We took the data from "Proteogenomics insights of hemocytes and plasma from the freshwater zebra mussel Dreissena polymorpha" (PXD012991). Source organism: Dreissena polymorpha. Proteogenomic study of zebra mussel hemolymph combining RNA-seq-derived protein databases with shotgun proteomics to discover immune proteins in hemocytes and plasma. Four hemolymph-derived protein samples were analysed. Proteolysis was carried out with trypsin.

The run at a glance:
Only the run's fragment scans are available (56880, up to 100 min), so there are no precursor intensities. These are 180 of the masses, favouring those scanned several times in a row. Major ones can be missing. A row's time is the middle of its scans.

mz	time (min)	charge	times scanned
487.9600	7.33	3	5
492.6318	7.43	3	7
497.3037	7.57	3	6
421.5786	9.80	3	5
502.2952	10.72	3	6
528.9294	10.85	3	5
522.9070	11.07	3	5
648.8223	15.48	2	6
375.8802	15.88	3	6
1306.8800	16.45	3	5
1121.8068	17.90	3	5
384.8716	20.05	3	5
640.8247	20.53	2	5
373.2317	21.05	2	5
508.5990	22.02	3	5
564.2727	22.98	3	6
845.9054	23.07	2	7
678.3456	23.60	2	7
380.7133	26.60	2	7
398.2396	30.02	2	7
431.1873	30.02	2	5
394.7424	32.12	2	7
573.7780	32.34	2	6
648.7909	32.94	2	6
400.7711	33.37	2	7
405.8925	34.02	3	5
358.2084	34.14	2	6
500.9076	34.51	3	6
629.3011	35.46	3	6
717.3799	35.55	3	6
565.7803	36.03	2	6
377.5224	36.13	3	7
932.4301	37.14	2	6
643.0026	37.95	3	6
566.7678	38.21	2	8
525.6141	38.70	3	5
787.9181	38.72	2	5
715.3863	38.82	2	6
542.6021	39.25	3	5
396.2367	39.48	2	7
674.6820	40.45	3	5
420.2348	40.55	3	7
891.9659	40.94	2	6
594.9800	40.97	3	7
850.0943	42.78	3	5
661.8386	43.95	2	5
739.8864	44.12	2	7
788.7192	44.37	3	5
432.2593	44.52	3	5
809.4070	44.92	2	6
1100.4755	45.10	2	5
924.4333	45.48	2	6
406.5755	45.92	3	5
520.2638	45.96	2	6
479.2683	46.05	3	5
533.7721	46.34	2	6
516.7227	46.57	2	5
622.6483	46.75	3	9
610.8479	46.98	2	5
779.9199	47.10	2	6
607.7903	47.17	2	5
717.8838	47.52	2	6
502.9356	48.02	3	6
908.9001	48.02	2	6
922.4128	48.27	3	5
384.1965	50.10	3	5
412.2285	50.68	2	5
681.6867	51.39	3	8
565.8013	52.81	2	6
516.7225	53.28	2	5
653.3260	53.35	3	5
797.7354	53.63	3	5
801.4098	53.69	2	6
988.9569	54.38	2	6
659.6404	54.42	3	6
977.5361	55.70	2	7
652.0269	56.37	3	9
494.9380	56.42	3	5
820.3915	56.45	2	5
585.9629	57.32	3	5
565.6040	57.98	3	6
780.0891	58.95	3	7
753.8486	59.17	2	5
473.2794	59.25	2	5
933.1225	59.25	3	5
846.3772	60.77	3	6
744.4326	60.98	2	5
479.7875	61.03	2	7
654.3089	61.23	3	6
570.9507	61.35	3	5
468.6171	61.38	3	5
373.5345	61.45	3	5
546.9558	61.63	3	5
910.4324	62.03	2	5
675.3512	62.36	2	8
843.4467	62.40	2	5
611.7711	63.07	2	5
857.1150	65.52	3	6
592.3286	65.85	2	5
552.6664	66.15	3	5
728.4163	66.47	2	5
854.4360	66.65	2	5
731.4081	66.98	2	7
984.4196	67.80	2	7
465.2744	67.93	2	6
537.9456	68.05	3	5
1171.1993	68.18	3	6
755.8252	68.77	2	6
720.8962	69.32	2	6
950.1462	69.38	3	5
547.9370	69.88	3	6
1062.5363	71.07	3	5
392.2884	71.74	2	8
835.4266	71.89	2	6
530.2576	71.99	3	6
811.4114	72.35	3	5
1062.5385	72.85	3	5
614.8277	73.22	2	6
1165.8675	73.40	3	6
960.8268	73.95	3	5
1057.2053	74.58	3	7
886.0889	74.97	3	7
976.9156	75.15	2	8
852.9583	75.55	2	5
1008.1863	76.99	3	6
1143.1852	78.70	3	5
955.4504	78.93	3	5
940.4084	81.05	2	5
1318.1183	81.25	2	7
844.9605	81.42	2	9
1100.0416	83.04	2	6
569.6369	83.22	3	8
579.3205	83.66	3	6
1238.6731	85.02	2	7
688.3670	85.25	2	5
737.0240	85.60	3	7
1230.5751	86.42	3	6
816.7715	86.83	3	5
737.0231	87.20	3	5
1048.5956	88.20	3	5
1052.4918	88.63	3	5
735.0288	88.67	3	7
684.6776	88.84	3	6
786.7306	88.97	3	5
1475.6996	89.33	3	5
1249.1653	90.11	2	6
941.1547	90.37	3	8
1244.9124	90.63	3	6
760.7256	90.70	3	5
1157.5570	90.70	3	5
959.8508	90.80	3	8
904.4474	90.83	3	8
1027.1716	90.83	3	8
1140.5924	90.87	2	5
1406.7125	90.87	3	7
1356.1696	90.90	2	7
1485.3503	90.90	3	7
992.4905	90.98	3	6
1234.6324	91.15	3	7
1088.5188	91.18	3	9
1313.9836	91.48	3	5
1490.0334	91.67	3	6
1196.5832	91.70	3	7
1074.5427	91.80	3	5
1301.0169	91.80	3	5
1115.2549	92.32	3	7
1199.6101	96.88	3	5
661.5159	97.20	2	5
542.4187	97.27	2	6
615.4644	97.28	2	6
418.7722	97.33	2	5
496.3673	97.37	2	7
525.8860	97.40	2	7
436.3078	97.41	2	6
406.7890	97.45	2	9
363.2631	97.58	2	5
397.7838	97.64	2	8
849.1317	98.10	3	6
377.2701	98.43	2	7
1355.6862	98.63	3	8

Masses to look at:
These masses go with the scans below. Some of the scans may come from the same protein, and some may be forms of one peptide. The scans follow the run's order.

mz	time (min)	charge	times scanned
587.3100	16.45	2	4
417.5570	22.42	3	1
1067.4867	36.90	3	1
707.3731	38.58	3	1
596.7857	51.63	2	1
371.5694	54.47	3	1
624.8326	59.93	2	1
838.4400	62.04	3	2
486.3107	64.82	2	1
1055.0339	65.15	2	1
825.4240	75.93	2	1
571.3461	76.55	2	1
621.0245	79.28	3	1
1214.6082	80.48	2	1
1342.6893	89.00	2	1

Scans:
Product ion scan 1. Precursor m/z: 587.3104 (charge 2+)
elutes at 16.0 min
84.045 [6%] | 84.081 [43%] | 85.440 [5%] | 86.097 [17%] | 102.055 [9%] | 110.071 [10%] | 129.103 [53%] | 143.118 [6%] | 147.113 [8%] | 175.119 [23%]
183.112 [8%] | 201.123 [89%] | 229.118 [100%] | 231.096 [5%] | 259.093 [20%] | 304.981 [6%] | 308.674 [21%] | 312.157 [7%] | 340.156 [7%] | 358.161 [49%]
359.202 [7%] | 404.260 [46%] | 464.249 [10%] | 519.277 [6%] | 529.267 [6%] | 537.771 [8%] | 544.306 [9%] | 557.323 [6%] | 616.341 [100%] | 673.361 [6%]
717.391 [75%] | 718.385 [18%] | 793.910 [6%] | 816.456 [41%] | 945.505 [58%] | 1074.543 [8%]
Interpretation: VEEVTPDKTR
Confidence: confident
Runners-up: none found
Matched peaks: 175.119 (y1); 404.260 (y3); 616.341 (y5); 308.674 (y5(2+)); 717.391 (y6); 359.202 (y6(2+)); 816.456 (y7); 945.505 (y8); 1074.543 (y9); 537.771 (y9(2+)); 229.118 (b2); 358.161 (b3); 464.249 (y8-H2O(2+)); 529.267 (y9-NH3(2+)); 201.123 (a2); 231.096 (internal EE-CO); 259.093 (internal EE); 84.045 (imm. E-H2O); 84.081 (imm. K-NH3); 102.055 (imm. E)

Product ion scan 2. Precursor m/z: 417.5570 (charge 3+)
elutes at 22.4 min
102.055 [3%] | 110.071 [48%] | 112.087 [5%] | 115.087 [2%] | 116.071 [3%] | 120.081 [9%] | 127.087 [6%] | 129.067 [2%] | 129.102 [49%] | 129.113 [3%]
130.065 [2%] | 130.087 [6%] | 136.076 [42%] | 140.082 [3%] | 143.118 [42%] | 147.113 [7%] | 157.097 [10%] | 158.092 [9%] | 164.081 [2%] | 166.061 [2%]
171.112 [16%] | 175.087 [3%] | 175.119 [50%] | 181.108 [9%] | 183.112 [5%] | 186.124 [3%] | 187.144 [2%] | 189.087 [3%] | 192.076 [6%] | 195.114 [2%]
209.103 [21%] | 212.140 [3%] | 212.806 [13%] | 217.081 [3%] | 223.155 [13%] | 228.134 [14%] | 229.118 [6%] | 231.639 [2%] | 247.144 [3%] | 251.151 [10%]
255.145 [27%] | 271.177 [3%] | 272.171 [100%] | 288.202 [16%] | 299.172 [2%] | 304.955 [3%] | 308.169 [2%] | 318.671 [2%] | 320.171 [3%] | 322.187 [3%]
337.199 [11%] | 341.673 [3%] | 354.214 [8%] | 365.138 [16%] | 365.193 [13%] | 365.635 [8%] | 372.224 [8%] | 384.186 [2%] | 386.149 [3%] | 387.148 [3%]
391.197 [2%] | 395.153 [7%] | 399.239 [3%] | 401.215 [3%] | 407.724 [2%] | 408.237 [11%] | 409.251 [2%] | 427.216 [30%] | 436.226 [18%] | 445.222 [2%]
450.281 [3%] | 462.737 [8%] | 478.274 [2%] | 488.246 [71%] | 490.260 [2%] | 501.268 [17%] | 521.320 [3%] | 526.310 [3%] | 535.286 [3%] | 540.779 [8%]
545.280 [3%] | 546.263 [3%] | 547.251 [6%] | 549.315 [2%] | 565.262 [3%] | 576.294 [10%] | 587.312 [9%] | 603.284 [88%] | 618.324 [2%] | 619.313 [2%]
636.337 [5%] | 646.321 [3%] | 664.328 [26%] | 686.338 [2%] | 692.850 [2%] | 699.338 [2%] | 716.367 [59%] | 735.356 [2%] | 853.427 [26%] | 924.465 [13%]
Interpretation: VAGVAHIGENQR
Confidence: confident
Runners-up: none found
Matched peaks: 175.119 (y1); 546.263 (y4); 603.284 (y5); 716.367 (y6); 853.427 (y7); 427.216 (y7(2+)); 924.465 (y8); 462.737 (y8(2+)); 540.779 (y10(2+)); 576.294 (y11(2+)); 171.112 (b2); 228.134 (b3); 158.092 (y1-NH3); 699.338 (y6-NH3); 143.118 (a2); 299.172 (internal AGVA); 308.169 (internal VAH); 322.187 (internal AHI); 365.193 (internal GVAH); 102.055 (imm. E); 110.071 (imm. H); 112.087 (imm. R-NH3); 129.113 (imm. R)

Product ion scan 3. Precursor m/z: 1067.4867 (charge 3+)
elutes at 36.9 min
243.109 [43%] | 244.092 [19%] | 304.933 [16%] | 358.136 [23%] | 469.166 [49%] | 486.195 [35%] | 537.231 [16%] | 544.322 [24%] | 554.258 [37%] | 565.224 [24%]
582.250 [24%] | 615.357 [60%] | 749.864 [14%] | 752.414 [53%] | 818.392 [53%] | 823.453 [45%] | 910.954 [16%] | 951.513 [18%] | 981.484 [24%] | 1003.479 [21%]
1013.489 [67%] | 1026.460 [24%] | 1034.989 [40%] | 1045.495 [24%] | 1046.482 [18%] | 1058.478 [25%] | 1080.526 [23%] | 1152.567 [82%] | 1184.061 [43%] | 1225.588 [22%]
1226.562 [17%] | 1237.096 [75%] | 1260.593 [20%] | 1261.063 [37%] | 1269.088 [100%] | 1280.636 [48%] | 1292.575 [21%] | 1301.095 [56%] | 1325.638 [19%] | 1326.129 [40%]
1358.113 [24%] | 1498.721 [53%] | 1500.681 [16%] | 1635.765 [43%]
Interpretation: unidentified

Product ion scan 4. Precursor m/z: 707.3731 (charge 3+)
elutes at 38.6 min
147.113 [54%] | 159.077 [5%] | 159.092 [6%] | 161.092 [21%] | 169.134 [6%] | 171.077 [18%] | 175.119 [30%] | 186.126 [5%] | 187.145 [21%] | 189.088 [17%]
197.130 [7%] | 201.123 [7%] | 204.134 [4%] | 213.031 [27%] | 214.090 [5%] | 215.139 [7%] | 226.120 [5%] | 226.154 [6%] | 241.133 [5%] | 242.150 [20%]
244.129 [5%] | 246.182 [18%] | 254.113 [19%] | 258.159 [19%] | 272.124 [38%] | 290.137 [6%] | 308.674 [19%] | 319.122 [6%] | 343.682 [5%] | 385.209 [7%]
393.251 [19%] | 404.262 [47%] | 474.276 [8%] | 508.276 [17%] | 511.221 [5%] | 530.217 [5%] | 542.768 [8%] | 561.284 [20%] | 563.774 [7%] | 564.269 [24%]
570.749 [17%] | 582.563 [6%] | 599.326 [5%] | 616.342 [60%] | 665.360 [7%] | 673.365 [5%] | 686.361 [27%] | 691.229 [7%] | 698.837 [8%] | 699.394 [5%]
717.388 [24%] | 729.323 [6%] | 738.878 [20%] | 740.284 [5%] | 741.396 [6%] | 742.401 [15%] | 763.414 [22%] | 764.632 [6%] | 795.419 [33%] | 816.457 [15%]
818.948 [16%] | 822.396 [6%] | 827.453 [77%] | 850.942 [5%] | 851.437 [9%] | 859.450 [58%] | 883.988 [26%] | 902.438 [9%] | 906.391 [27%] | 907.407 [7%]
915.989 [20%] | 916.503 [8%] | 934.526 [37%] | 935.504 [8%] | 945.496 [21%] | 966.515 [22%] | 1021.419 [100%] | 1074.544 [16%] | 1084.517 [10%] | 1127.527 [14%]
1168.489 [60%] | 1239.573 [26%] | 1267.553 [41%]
Relative to scan 1, the neutral mass is about 946.49 Da heavier. The peaks in common include scan 1's y1, y3, y5, y5(2+), y6, y7, y8 and y9.
Interpretation: TSTIQIM(+15.99)RVEEVTPDKTR
Confidence: confident
Runners-up: none found
Matched peaks: 175.119 (y1); 404.262 (y3); 616.342 (y5); 308.674 (y5(2+)); 717.388 (y6); 816.457 (y7); 945.496 (y8); 1074.544 (y9); 665.360 (y11(2+)); 738.878 (y12(2+)); 795.419 (y13(2+)); 859.450 (y14(2+)); 915.989 (y15(2+)); 966.515 (y16(2+)); 189.088 (b2); 290.137 (b3); 258.159 (y2-H2O); 827.453 (y14-CH4SO(2+)); 850.942 (y14-NH3(2+)); 883.988 (y15-CH4SO(2+)); 171.077 (b2-H2O); 272.124 (b3-H2O); 385.209 (b4-H2O); 161.092 (a2); 851.437 (y14-NH3(2+) 13C)

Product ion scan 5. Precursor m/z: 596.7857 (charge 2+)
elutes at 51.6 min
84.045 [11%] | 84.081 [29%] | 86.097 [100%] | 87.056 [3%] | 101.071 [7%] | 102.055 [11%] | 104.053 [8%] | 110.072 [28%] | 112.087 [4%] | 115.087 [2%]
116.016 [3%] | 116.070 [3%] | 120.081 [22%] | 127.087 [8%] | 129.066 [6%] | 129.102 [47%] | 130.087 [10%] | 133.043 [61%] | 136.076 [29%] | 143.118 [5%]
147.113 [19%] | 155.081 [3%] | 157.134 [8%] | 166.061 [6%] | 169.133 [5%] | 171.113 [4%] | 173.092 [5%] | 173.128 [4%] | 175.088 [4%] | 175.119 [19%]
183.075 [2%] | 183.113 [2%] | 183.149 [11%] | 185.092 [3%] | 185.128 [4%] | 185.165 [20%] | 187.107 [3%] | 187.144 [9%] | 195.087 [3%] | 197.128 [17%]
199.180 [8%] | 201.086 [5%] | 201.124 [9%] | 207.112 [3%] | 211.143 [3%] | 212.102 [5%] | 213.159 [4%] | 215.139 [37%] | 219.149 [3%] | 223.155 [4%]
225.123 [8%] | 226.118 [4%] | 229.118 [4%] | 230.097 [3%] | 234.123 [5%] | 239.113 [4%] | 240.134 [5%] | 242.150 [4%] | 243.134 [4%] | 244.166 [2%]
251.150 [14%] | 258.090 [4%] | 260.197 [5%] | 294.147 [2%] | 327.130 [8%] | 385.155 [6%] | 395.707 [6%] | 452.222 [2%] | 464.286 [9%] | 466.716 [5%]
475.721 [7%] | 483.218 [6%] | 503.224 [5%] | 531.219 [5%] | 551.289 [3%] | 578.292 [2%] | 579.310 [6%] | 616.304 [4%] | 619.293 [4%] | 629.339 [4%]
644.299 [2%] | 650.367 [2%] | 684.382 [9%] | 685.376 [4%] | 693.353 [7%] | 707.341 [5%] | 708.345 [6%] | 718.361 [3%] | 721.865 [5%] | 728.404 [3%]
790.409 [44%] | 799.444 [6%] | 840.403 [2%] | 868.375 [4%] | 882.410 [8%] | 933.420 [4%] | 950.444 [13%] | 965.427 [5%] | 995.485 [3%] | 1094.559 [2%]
Interpretation: EIC(+57.02)PNDGFLK
Confidence: confident
Runners-up: none found
Matched peaks: 147.113 (y1); 260.197 (y2); 464.286 (y4); 579.310 (y5); 693.353 (y6); 790.409 (y7); 395.707 (y7(2+)); 950.444 (y8); 475.721 (y8(2+)); 243.134 (b2); 129.102 (y1-H2O); 130.087 (y1-NH3); 933.420 (y8-NH3); 466.716 (y8-H2O(2+)); 225.123 (b2-H2O); 385.155 (b3-H2O); 102.055 (a1); 215.139 (a2); 327.130 (internal PND); 531.219 (internal PNDGF); 644.299 (internal PNDGFL); 84.045 (imm. E-H2O); 84.081 (imm. K-NH3); 86.097 (imm. L/I); 87.056 (imm. N); 120.081 (imm. F); 133.043 (imm. C(cam))

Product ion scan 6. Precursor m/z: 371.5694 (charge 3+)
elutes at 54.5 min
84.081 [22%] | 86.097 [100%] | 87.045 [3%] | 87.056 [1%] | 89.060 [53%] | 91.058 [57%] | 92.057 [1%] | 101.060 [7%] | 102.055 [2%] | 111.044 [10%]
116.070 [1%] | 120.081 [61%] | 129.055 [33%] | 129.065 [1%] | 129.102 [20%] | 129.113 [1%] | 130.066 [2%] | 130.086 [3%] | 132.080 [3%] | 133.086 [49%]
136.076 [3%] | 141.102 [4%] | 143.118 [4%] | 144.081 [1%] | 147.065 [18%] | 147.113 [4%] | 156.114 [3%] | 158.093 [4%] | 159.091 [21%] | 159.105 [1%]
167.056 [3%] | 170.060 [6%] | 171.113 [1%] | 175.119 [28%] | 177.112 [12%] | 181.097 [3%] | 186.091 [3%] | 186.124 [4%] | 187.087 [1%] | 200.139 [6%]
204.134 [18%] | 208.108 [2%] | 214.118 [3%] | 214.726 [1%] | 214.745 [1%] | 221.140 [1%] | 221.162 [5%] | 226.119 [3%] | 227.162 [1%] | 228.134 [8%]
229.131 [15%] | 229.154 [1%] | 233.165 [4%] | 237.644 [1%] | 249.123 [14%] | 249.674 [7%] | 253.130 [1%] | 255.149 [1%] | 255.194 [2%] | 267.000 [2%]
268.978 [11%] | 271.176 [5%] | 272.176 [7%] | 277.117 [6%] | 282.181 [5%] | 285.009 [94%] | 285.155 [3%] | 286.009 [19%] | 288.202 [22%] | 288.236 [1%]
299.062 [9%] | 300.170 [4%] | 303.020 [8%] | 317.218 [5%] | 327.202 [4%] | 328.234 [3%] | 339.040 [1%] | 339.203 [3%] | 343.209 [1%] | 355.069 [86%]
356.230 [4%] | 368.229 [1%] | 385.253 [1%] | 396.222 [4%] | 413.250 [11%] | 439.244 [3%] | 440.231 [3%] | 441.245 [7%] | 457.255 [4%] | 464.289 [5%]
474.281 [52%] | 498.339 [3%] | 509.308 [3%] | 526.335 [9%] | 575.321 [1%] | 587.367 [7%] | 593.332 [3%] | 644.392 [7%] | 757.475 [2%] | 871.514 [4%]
Interpretation: IKNIGIWLR
Confidence: confident
Runners-up: none found
Matched peaks: 175.119 (y1); 288.202 (y2); 474.281 (y3); 237.644 (y3(2+)); 587.367 (y4); 644.392 (y5); 757.475 (y6); 871.514 (y7); 356.230 (b3); 526.335 (b5); 413.250 (b7(2+)); 158.093 (y1-NH3); 271.176 (y2-NH3); 457.255 (y3-NH3); 229.131 (y3-NH3(2+)); 339.203 (b3-NH3); 509.308 (b5-NH3); 328.234 (a3); 498.339 (a5); 285.155 (internal NIG); 84.081 (imm. K-NH3); 86.097 (imm. L/I); 87.056 (imm. N); 129.113 (imm. R); 159.091 (imm. W)

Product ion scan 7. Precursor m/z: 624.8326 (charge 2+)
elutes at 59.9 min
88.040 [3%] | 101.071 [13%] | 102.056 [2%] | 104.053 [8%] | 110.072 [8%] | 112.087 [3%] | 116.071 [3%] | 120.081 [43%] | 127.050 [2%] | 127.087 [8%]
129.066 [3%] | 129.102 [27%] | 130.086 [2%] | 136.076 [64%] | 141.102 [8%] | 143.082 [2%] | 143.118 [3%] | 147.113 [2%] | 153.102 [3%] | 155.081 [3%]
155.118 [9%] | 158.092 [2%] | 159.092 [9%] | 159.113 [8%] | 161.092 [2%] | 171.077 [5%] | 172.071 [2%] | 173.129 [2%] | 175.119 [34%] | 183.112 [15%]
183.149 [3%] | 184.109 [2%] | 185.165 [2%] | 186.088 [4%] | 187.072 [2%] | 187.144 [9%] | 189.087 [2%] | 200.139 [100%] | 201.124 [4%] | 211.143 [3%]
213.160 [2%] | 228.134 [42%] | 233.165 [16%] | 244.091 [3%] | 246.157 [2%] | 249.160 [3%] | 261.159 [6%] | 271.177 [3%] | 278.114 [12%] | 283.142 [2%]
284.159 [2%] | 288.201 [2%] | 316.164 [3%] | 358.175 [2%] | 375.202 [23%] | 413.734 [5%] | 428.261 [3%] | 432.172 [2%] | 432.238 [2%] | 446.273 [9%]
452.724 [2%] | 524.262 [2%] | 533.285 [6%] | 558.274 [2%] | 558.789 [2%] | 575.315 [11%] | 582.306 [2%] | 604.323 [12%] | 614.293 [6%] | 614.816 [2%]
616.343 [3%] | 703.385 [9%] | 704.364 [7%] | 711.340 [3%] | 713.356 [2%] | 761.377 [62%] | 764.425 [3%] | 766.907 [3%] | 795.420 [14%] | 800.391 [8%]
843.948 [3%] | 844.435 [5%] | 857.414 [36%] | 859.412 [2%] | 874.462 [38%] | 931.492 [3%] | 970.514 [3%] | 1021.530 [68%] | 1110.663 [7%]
Interpretation: NIFIGEESIAR
Confidence: confident
Runners-up: none found
Matched peaks: 175.119 (y1); 246.157 (y2); 446.273 (y4); 575.315 (y5); 704.364 (y6); 761.377 (y7); 874.462 (y8); 1021.530 (y9); 228.134 (b2); 375.202 (b3); 158.092 (y1-NH3); 428.261 (y4-H2O); 358.175 (b3-NH3); 200.139 (a2); 173.129 (internal SI-CO); 183.112 (internal SI-H2O); 187.072 (internal GE); 201.124 (internal SI); 233.165 (internal IF-CO); 261.159 (internal IF); 102.056 (imm. E); 112.087 (imm. R-NH3); 120.081 (imm. F)

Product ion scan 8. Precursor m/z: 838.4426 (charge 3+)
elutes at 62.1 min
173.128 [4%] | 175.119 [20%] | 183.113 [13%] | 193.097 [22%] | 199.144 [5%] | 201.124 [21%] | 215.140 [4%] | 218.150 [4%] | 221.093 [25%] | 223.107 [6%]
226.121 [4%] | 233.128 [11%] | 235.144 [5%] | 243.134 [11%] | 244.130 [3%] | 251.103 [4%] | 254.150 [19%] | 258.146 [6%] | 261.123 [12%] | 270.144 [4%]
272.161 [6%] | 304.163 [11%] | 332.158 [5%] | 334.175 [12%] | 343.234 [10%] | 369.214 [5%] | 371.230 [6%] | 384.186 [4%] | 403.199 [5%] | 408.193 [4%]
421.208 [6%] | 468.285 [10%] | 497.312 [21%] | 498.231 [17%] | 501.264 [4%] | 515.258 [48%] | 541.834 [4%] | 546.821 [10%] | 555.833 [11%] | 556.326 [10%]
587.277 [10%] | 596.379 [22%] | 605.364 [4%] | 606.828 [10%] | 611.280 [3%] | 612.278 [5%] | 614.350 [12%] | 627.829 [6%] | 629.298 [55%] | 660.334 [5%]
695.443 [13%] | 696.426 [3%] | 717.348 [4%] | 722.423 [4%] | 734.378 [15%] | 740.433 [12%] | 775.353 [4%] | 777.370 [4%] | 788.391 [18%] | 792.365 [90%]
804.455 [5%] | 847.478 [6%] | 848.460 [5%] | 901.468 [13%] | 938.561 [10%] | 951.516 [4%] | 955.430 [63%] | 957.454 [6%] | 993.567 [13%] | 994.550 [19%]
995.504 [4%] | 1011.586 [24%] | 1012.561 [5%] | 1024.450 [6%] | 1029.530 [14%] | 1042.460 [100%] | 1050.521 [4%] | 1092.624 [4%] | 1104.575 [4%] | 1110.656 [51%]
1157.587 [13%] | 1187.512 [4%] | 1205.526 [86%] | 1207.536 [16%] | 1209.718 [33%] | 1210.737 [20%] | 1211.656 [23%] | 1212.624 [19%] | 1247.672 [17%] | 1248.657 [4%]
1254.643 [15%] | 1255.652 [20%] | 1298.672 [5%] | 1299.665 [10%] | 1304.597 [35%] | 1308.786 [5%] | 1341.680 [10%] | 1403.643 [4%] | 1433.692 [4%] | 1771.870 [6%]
Interpretation: ISAVSGVKPATVVVYSYYNPNER
Confidence: confident
Runners-up: none found
Matched peaks: 175.119 (y1); 304.163 (y2); 515.258 (y4); 629.298 (y5); 792.365 (y6); 955.430 (y7); 1042.460 (y8); 1205.526 (y9); 1304.597 (y10); 1771.870 (y15); 201.124 (b2); 272.161 (b3); 371.230 (b4); 614.350 (b7); 1011.586 (b11); 1110.656 (b12); 555.833 (b12(2+)); 1209.718 (b13); 605.364 (b13(2+)); 1308.786 (b14); 498.231 (y4-NH3); 612.278 (y5-NH3); 1024.450 (y8-H2O); 1187.512 (y9-H2O); 183.113 (b2-H2O); 254.150 (b3-H2O); 993.567 (b11-H2O); 994.550 (b11-NH3); 546.821 (b12-H2O(2+)); 173.128 (a2); 343.234 (a4); 199.144 (internal VV); 223.107 (internal YS-CO); 226.121 (internal VSG-H2O); 244.130 (internal VSG); 251.103 (internal YS); 258.146 (internal SAV); 270.144 (internal PAT); 369.214 (internal PATV); 468.285 (internal PATVV)

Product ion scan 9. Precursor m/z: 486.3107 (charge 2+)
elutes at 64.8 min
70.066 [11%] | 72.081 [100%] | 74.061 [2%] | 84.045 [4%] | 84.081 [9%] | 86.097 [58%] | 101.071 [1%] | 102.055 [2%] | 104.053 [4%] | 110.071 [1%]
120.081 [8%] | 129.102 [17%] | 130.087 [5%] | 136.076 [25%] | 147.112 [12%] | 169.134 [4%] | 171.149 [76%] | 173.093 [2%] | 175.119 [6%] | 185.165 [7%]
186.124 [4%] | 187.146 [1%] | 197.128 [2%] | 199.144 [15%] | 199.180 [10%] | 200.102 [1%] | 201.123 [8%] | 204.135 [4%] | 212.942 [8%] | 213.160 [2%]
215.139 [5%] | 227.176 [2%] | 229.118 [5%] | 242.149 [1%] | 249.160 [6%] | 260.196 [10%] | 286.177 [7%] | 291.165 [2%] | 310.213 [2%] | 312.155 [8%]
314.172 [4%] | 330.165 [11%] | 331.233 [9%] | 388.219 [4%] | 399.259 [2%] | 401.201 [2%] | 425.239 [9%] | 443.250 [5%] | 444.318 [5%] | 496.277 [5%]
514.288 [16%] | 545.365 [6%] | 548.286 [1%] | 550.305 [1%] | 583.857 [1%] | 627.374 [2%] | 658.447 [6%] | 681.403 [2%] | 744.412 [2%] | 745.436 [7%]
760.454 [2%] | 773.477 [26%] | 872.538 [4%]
Interpretation: VVDLTLAIK
Confidence: confident
Runners-up: none found
Matched peaks: 147.112 (y1); 260.196 (y2); 331.233 (y3); 444.318 (y4); 545.365 (y5); 658.447 (y6); 773.477 (y7); 872.538 (y8); 199.144 (b2); 314.172 (b3); 129.102 (y1-H2O); 130.087 (y1-NH3); 171.149 (a2); 286.177 (a3); 197.128 (internal LT-H2O); 201.123 (internal DL-CO); 215.139 (internal LT); 229.118 (internal DL); 312.155 (internal DLT-H2O); 330.165 (internal DLT); 399.259 (internal LTLA); 443.250 (internal DLTL); 72.081 (imm. V); 74.061 (imm. T); 84.081 (imm. K-NH3); 86.097 (imm. L/I)

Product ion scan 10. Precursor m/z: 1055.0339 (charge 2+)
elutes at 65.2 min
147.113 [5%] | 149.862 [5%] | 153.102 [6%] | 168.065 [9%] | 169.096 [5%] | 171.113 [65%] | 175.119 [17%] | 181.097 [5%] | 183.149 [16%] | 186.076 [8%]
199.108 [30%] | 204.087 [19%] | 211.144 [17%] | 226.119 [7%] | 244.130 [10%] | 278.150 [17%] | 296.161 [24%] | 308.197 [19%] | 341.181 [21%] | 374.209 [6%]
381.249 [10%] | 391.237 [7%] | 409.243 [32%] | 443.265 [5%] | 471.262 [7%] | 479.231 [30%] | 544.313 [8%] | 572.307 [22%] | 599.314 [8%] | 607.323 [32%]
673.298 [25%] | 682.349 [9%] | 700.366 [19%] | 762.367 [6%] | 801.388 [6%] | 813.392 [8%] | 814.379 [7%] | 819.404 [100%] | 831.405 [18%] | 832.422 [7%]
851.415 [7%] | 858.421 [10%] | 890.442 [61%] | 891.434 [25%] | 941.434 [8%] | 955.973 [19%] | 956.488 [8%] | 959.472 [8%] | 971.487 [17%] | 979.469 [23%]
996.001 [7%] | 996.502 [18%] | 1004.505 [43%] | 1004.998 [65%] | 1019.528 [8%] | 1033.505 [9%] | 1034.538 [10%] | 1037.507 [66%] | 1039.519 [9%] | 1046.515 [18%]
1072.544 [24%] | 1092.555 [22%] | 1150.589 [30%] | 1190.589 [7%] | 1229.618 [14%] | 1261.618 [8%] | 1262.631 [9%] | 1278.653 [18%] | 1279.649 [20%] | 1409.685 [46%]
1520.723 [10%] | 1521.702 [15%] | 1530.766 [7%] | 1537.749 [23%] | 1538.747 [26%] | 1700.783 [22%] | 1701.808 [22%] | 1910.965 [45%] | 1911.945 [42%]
Interpretation: TPPLYQMQIFAPDKC(+57.02)TAK
Confidence: confident
Runners-up: none found
Matched peaks: 147.113 (y1); 479.231 (y4); 607.323 (y5); 819.404 (y7); 890.442 (y8); 1037.507 (y9); 1150.589 (y10); 1278.653 (y11); 1409.685 (y12); 1537.749 (y13); 1910.965 (y16); 955.973 (y16(2+)); 1004.505 (y17(2+)); 199.108 (b2); 296.161 (b3); 409.243 (b4); 572.307 (b5); 700.366 (b6); 831.405 (b7); 959.472 (b8); 1072.544 (b9); 801.388 (y7-H2O); 1261.618 (y11-NH3); 1520.723 (y13-NH3); 996.001 (y17-NH3(2+)); 181.097 (b2-H2O); 278.150 (b3-H2O); 391.237 (b4-H2O); 682.349 (b6-H2O); 813.392 (b7-H2O); 814.379 (b7-NH3); 171.113 (a2); 381.249 (a4); 544.313 (a5); 1046.515 (prec-NH3(2+)); 169.096 (internal AP); 183.149 (internal PL-CO); 211.144 (internal PL); 244.130 (internal DK); 308.197 (internal PPL); 341.181 (internal PDK); 374.209 (internal PLY); 471.262 (internal PPLY); 673.298 (internal PDKC(+57.02)TA); 1004.998 (y17(2+) 13C); 1262.631 (y11-NH3 13C); 1279.649 (y11 13C); 1538.747 (y13 13C)

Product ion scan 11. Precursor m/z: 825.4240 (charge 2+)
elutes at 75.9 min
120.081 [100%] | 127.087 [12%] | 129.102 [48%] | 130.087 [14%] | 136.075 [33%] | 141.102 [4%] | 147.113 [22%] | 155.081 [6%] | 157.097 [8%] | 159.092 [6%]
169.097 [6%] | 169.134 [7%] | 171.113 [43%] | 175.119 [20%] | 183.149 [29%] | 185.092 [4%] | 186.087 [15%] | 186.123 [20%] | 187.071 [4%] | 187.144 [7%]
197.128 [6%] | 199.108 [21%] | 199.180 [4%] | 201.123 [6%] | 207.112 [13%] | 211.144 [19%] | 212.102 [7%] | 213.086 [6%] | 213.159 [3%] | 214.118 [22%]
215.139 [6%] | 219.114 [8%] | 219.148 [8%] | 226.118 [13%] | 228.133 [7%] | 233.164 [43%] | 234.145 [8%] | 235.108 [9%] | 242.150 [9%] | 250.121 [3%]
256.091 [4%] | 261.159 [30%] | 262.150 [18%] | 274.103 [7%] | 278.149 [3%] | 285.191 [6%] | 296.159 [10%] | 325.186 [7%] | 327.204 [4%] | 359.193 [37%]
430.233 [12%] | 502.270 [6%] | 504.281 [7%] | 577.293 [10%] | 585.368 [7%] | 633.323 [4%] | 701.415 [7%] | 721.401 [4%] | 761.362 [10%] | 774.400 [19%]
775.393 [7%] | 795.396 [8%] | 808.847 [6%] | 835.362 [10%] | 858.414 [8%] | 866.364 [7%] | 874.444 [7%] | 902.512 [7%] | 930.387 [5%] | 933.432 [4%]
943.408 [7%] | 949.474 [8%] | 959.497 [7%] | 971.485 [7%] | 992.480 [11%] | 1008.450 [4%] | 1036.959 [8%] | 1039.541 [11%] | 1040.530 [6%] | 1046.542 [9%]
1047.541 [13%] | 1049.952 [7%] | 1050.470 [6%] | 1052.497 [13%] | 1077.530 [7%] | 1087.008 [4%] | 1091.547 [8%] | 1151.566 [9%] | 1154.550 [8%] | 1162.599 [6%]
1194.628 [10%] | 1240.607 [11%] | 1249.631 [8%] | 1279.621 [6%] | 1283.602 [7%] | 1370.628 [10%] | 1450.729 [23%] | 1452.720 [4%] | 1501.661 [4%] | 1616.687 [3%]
Interpretation: TPPLYQMQIFAPDK isolated at M+1
Confidence: confident
Runners-up: none found
Matched peaks: 147.113 (y1); 359.193 (y3); 430.233 (y4); 577.293 (y5); 949.474 (y8); 1077.530 (y9); 1240.607 (y10); 1450.729 (y12); 774.400 (y13(2+)); 199.108 (b2); 296.159 (b3); 129.102 (y1-H2O); 130.087 (y1-NH3); 278.149 (b3-H2O); 171.113 (a2); 761.362 (internal PLYQMQ); 120.081 (imm. F); 136.075 (imm. Y)

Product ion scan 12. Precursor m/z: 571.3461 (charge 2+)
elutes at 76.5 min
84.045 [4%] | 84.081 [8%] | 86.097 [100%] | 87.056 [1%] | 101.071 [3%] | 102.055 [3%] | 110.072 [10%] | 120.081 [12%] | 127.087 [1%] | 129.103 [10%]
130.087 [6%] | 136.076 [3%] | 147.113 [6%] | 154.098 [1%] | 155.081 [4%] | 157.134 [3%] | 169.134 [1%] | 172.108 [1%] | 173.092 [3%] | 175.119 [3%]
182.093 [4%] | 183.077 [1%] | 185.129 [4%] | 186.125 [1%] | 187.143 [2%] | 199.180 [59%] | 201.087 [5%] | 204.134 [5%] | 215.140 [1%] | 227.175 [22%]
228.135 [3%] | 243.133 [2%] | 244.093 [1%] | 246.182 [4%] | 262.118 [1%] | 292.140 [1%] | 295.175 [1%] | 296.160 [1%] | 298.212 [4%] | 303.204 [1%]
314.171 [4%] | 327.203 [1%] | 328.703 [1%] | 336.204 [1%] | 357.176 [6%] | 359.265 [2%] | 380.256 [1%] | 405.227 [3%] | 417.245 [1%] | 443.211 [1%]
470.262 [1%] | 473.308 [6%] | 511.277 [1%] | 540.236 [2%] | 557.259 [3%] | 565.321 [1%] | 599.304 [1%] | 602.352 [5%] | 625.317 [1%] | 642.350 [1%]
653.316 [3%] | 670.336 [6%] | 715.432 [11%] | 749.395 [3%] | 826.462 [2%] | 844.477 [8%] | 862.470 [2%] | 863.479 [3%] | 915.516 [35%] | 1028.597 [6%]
Interpretation: LLAELENLVK
Confidence: confident
Runners-up: none found
Matched peaks: 147.113 (y1); 246.182 (y2); 359.265 (y3); 473.308 (y4); 602.352 (y5); 715.432 (y6); 844.477 (y7); 915.516 (y8); 1028.597 (y9); 227.175 (b2); 298.212 (b3); 129.103 (y1-H2O); 130.087 (y1-NH3); 826.462 (y7-H2O); 199.180 (a2); 157.134 (internal LA-CO); 173.092 (internal AE-CO); 183.077 (internal AE-H2O); 185.129 (internal LA); 201.087 (internal AE); 215.140 (internal EL-CO); 228.135 (internal NL); 243.133 (internal EL); 244.093 (internal EN); 296.160 (internal LAE-H2O); 314.171 (internal LAE); 327.203 (internal NLV); 357.176 (internal LEN); 443.211 (internal AELE); 470.262 (internal LENL); 84.045 (imm. E-H2O); 84.081 (imm. K-NH3); 86.097 (imm. L/I); 87.056 (imm. N); 102.055 (imm. E)

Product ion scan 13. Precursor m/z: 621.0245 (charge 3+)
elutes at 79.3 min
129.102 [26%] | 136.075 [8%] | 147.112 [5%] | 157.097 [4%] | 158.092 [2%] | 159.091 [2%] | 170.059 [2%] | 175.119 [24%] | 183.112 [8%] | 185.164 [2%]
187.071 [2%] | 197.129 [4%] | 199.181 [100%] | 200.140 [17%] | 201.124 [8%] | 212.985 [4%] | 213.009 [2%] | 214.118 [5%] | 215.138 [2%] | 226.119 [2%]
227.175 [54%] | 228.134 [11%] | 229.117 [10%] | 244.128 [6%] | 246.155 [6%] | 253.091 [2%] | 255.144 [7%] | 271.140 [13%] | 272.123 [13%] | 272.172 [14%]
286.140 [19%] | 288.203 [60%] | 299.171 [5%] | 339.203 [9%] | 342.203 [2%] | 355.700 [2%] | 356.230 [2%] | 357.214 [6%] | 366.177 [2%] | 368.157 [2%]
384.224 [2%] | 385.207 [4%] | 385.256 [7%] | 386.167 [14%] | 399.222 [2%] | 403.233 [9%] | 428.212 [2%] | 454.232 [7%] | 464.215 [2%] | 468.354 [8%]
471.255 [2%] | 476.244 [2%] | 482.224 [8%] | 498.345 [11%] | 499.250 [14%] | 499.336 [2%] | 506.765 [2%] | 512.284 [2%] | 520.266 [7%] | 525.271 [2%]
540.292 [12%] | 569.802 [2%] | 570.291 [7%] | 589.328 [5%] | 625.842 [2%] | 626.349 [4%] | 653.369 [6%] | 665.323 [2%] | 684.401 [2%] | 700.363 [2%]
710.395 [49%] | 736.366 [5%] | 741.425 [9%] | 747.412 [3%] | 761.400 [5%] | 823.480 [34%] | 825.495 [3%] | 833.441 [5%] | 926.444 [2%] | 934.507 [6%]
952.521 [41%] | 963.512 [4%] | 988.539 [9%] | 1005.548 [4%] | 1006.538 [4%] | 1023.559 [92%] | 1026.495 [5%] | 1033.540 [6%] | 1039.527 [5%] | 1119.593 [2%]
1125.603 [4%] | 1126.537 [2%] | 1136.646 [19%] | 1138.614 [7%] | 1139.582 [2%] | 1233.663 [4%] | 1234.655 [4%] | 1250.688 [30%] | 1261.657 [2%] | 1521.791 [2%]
Interpretation: ILIDGVNIAEIGLHDLR
Confidence: confident
Runners-up: none found
Matched peaks: 175.119 (y1); 288.203 (y2); 403.233 (y3); 540.292 (y4); 653.369 (y5); 710.395 (y6); 355.700 (y6(2+)); 823.480 (y7); 952.521 (y8); 1023.559 (y9); 512.284 (y9(2+)); 1136.646 (y10); 1250.688 (y11); 625.842 (y11(2+)); 1521.791 (y14); 761.400 (y14(2+)); 227.175 (b2); 158.092 (y1-NH3); 934.507 (y8-H2O); 1005.548 (y9-H2O); 1006.538 (y9-NH3); 1233.663 (y11-NH3); 199.181 (a2); 129.102 (internal GV-CO); 157.097 (internal GV); 200.140 (internal NI-CO); 201.124 (internal ID-CO); 214.118 (internal VN); 228.134 (internal NI); 229.117 (internal ID); 253.091 (internal HD); 271.140 (internal GVN); 272.123 (internal DGV); 286.140 (internal IDG); 299.171 (internal NIA); 342.203 (internal LID); 366.177 (internal LHD); 384.224 (internal GVNI); 385.207 (internal IDGV); 386.167 (internal DGVN); 399.222 (internal LIDG); 428.212 (internal NIAE)

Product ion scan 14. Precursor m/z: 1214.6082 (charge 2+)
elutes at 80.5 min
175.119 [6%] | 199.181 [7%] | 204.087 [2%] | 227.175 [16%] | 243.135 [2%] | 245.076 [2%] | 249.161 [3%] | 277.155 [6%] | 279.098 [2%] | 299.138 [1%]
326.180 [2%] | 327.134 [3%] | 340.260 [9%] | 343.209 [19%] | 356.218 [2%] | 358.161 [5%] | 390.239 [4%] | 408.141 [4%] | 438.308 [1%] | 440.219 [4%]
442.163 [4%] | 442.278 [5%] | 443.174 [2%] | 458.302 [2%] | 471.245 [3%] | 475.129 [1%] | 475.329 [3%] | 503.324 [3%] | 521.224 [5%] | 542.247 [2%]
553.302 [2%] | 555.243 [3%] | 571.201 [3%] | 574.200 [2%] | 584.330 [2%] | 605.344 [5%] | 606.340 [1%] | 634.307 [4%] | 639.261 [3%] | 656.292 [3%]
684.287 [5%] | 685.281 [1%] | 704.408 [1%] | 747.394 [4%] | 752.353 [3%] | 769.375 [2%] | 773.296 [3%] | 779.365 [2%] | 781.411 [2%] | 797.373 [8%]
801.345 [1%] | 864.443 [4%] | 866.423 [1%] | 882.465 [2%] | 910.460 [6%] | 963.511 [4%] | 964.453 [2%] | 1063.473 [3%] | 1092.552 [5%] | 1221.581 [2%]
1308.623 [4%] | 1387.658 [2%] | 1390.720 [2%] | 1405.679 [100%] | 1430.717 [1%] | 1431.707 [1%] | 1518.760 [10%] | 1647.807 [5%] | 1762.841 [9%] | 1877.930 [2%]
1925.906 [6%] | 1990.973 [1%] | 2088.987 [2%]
Interpretation: LILYYDEIPSEEVC(+57.02)VYVPAR
Confidence: confident
Runners-up: none found
Matched peaks: 175.119 (y1); 343.209 (y3); 442.278 (y4); 605.344 (y5); 704.408 (y6); 864.443 (y7); 963.511 (y8); 1092.552 (y9); 1221.581 (y10); 1308.623 (y11); 1405.679 (y12); 1518.760 (y13); 1647.807 (y14); 1762.841 (y15); 1925.906 (y16); 2088.987 (y17); 227.175 (b2); 340.260 (b3); 503.324 (b4); 781.411 (b6); 910.460 (b7); 326.180 (y3-NH3); 1387.658 (y12-H2O); 199.181 (a2); 475.329 (a4); 882.465 (a7); 243.135 (internal EI); 245.076 (internal DE); 249.161 (internal LY-CO); 277.155 (internal LY); 279.098 (internal YD); 299.138 (internal YY-CO); 327.134 (internal YY); 358.161 (internal DEI); 390.239 (internal ILY); 408.141 (internal YDE); 440.219 (internal LYY); 442.163 (internal YYD); 521.224 (internal YDEI); 542.247 (internal PSEEV); 553.302 (internal ILYY); 555.243 (internal LYYD); 571.201 (internal YYDE)

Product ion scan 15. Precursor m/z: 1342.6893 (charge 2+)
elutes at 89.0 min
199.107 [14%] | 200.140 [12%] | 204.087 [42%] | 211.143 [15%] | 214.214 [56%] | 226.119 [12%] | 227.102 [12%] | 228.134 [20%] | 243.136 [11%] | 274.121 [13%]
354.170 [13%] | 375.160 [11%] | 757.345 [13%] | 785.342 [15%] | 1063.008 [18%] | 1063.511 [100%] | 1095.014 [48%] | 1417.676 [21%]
Interpretation: no confident match

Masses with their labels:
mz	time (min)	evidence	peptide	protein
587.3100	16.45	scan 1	VEEVTPDKTR	60S ribosomal protein L18a (A0A9D4GGG1)
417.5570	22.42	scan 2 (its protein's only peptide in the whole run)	VAGVAHIGENQR	C1q domain-containing protein (A0A9D4BP13) (rests on one peptide)
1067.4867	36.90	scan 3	unknown	-
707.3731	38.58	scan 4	TSTIQIM(+15.99)RVEEVTPDKTR	60S ribosomal protein L18a (A0A9D4GGG1)
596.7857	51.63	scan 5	EIC(+57.02)PNDGFLK	Dual specificity protein phosphatase (A0A9D4N5Z1)
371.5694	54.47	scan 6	IKNIGIWLR	60S ribosomal protein L18a (A0A9D4GGG1)
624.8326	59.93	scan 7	NIFIGEESIAR	Dual specificity protein phosphatase (A0A9D4N5Z1)
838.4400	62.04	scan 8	ISAVSGVKPATVVVYSYYNPNER	Alpha-macroglobulin receptor-binding domain-containing protein (A0A9D4K9B6)
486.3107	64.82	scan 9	VVDLTLAIK	Alpha-macroglobulin receptor-binding domain-containing protein (A0A9D4K9B6)
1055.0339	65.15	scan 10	TPPLYQMQIFAPDKC(+57.02)TAK	60S ribosomal protein L18a (A0A9D4GGG1)
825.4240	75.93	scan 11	TPPLYQMQIFAPDK isolated at M+1	60S ribosomal protein L18a (A0A9D4GGG1)
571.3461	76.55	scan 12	LLAELENLVK	Exocyst complex component 1 (A0A9D4KBF1)
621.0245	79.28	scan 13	ILIDGVNIAEIGLHDLR	ABC transporter domain-containing protein (A0A9D4LMH2)
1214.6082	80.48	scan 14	LILYYDEIPSEEVC(+57.02)VYVPAR	Alpha-macroglobulin receptor-binding domain-containing protein (A0A9D4K9B6)
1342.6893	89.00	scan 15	unknown	-

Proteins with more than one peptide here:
- Scans 1, 4, 6, 10 and 11: 5 peptides of 60S ribosomal protein L18a (DPMN_117837, A0A9D4GGG1). These scans cover residues 24-41, 75-83 and 121-138 of its 176 residues.
- Scans 5 and 7: 2 peptides of Dual specificity protein phosphatase (DPMN_011896, A0A9D4N5Z1). These scans cover residues 46-56 and 169-178 of its 202 residues.
- Scans 8, 9 and 14: 3 peptides of Alpha-macroglobulin receptor-binding domain-containing protein (DPMN_108714, A0A9D4K9B6). These scans cover residues 114-122, 251-270 and 272-294 of its 332 residues.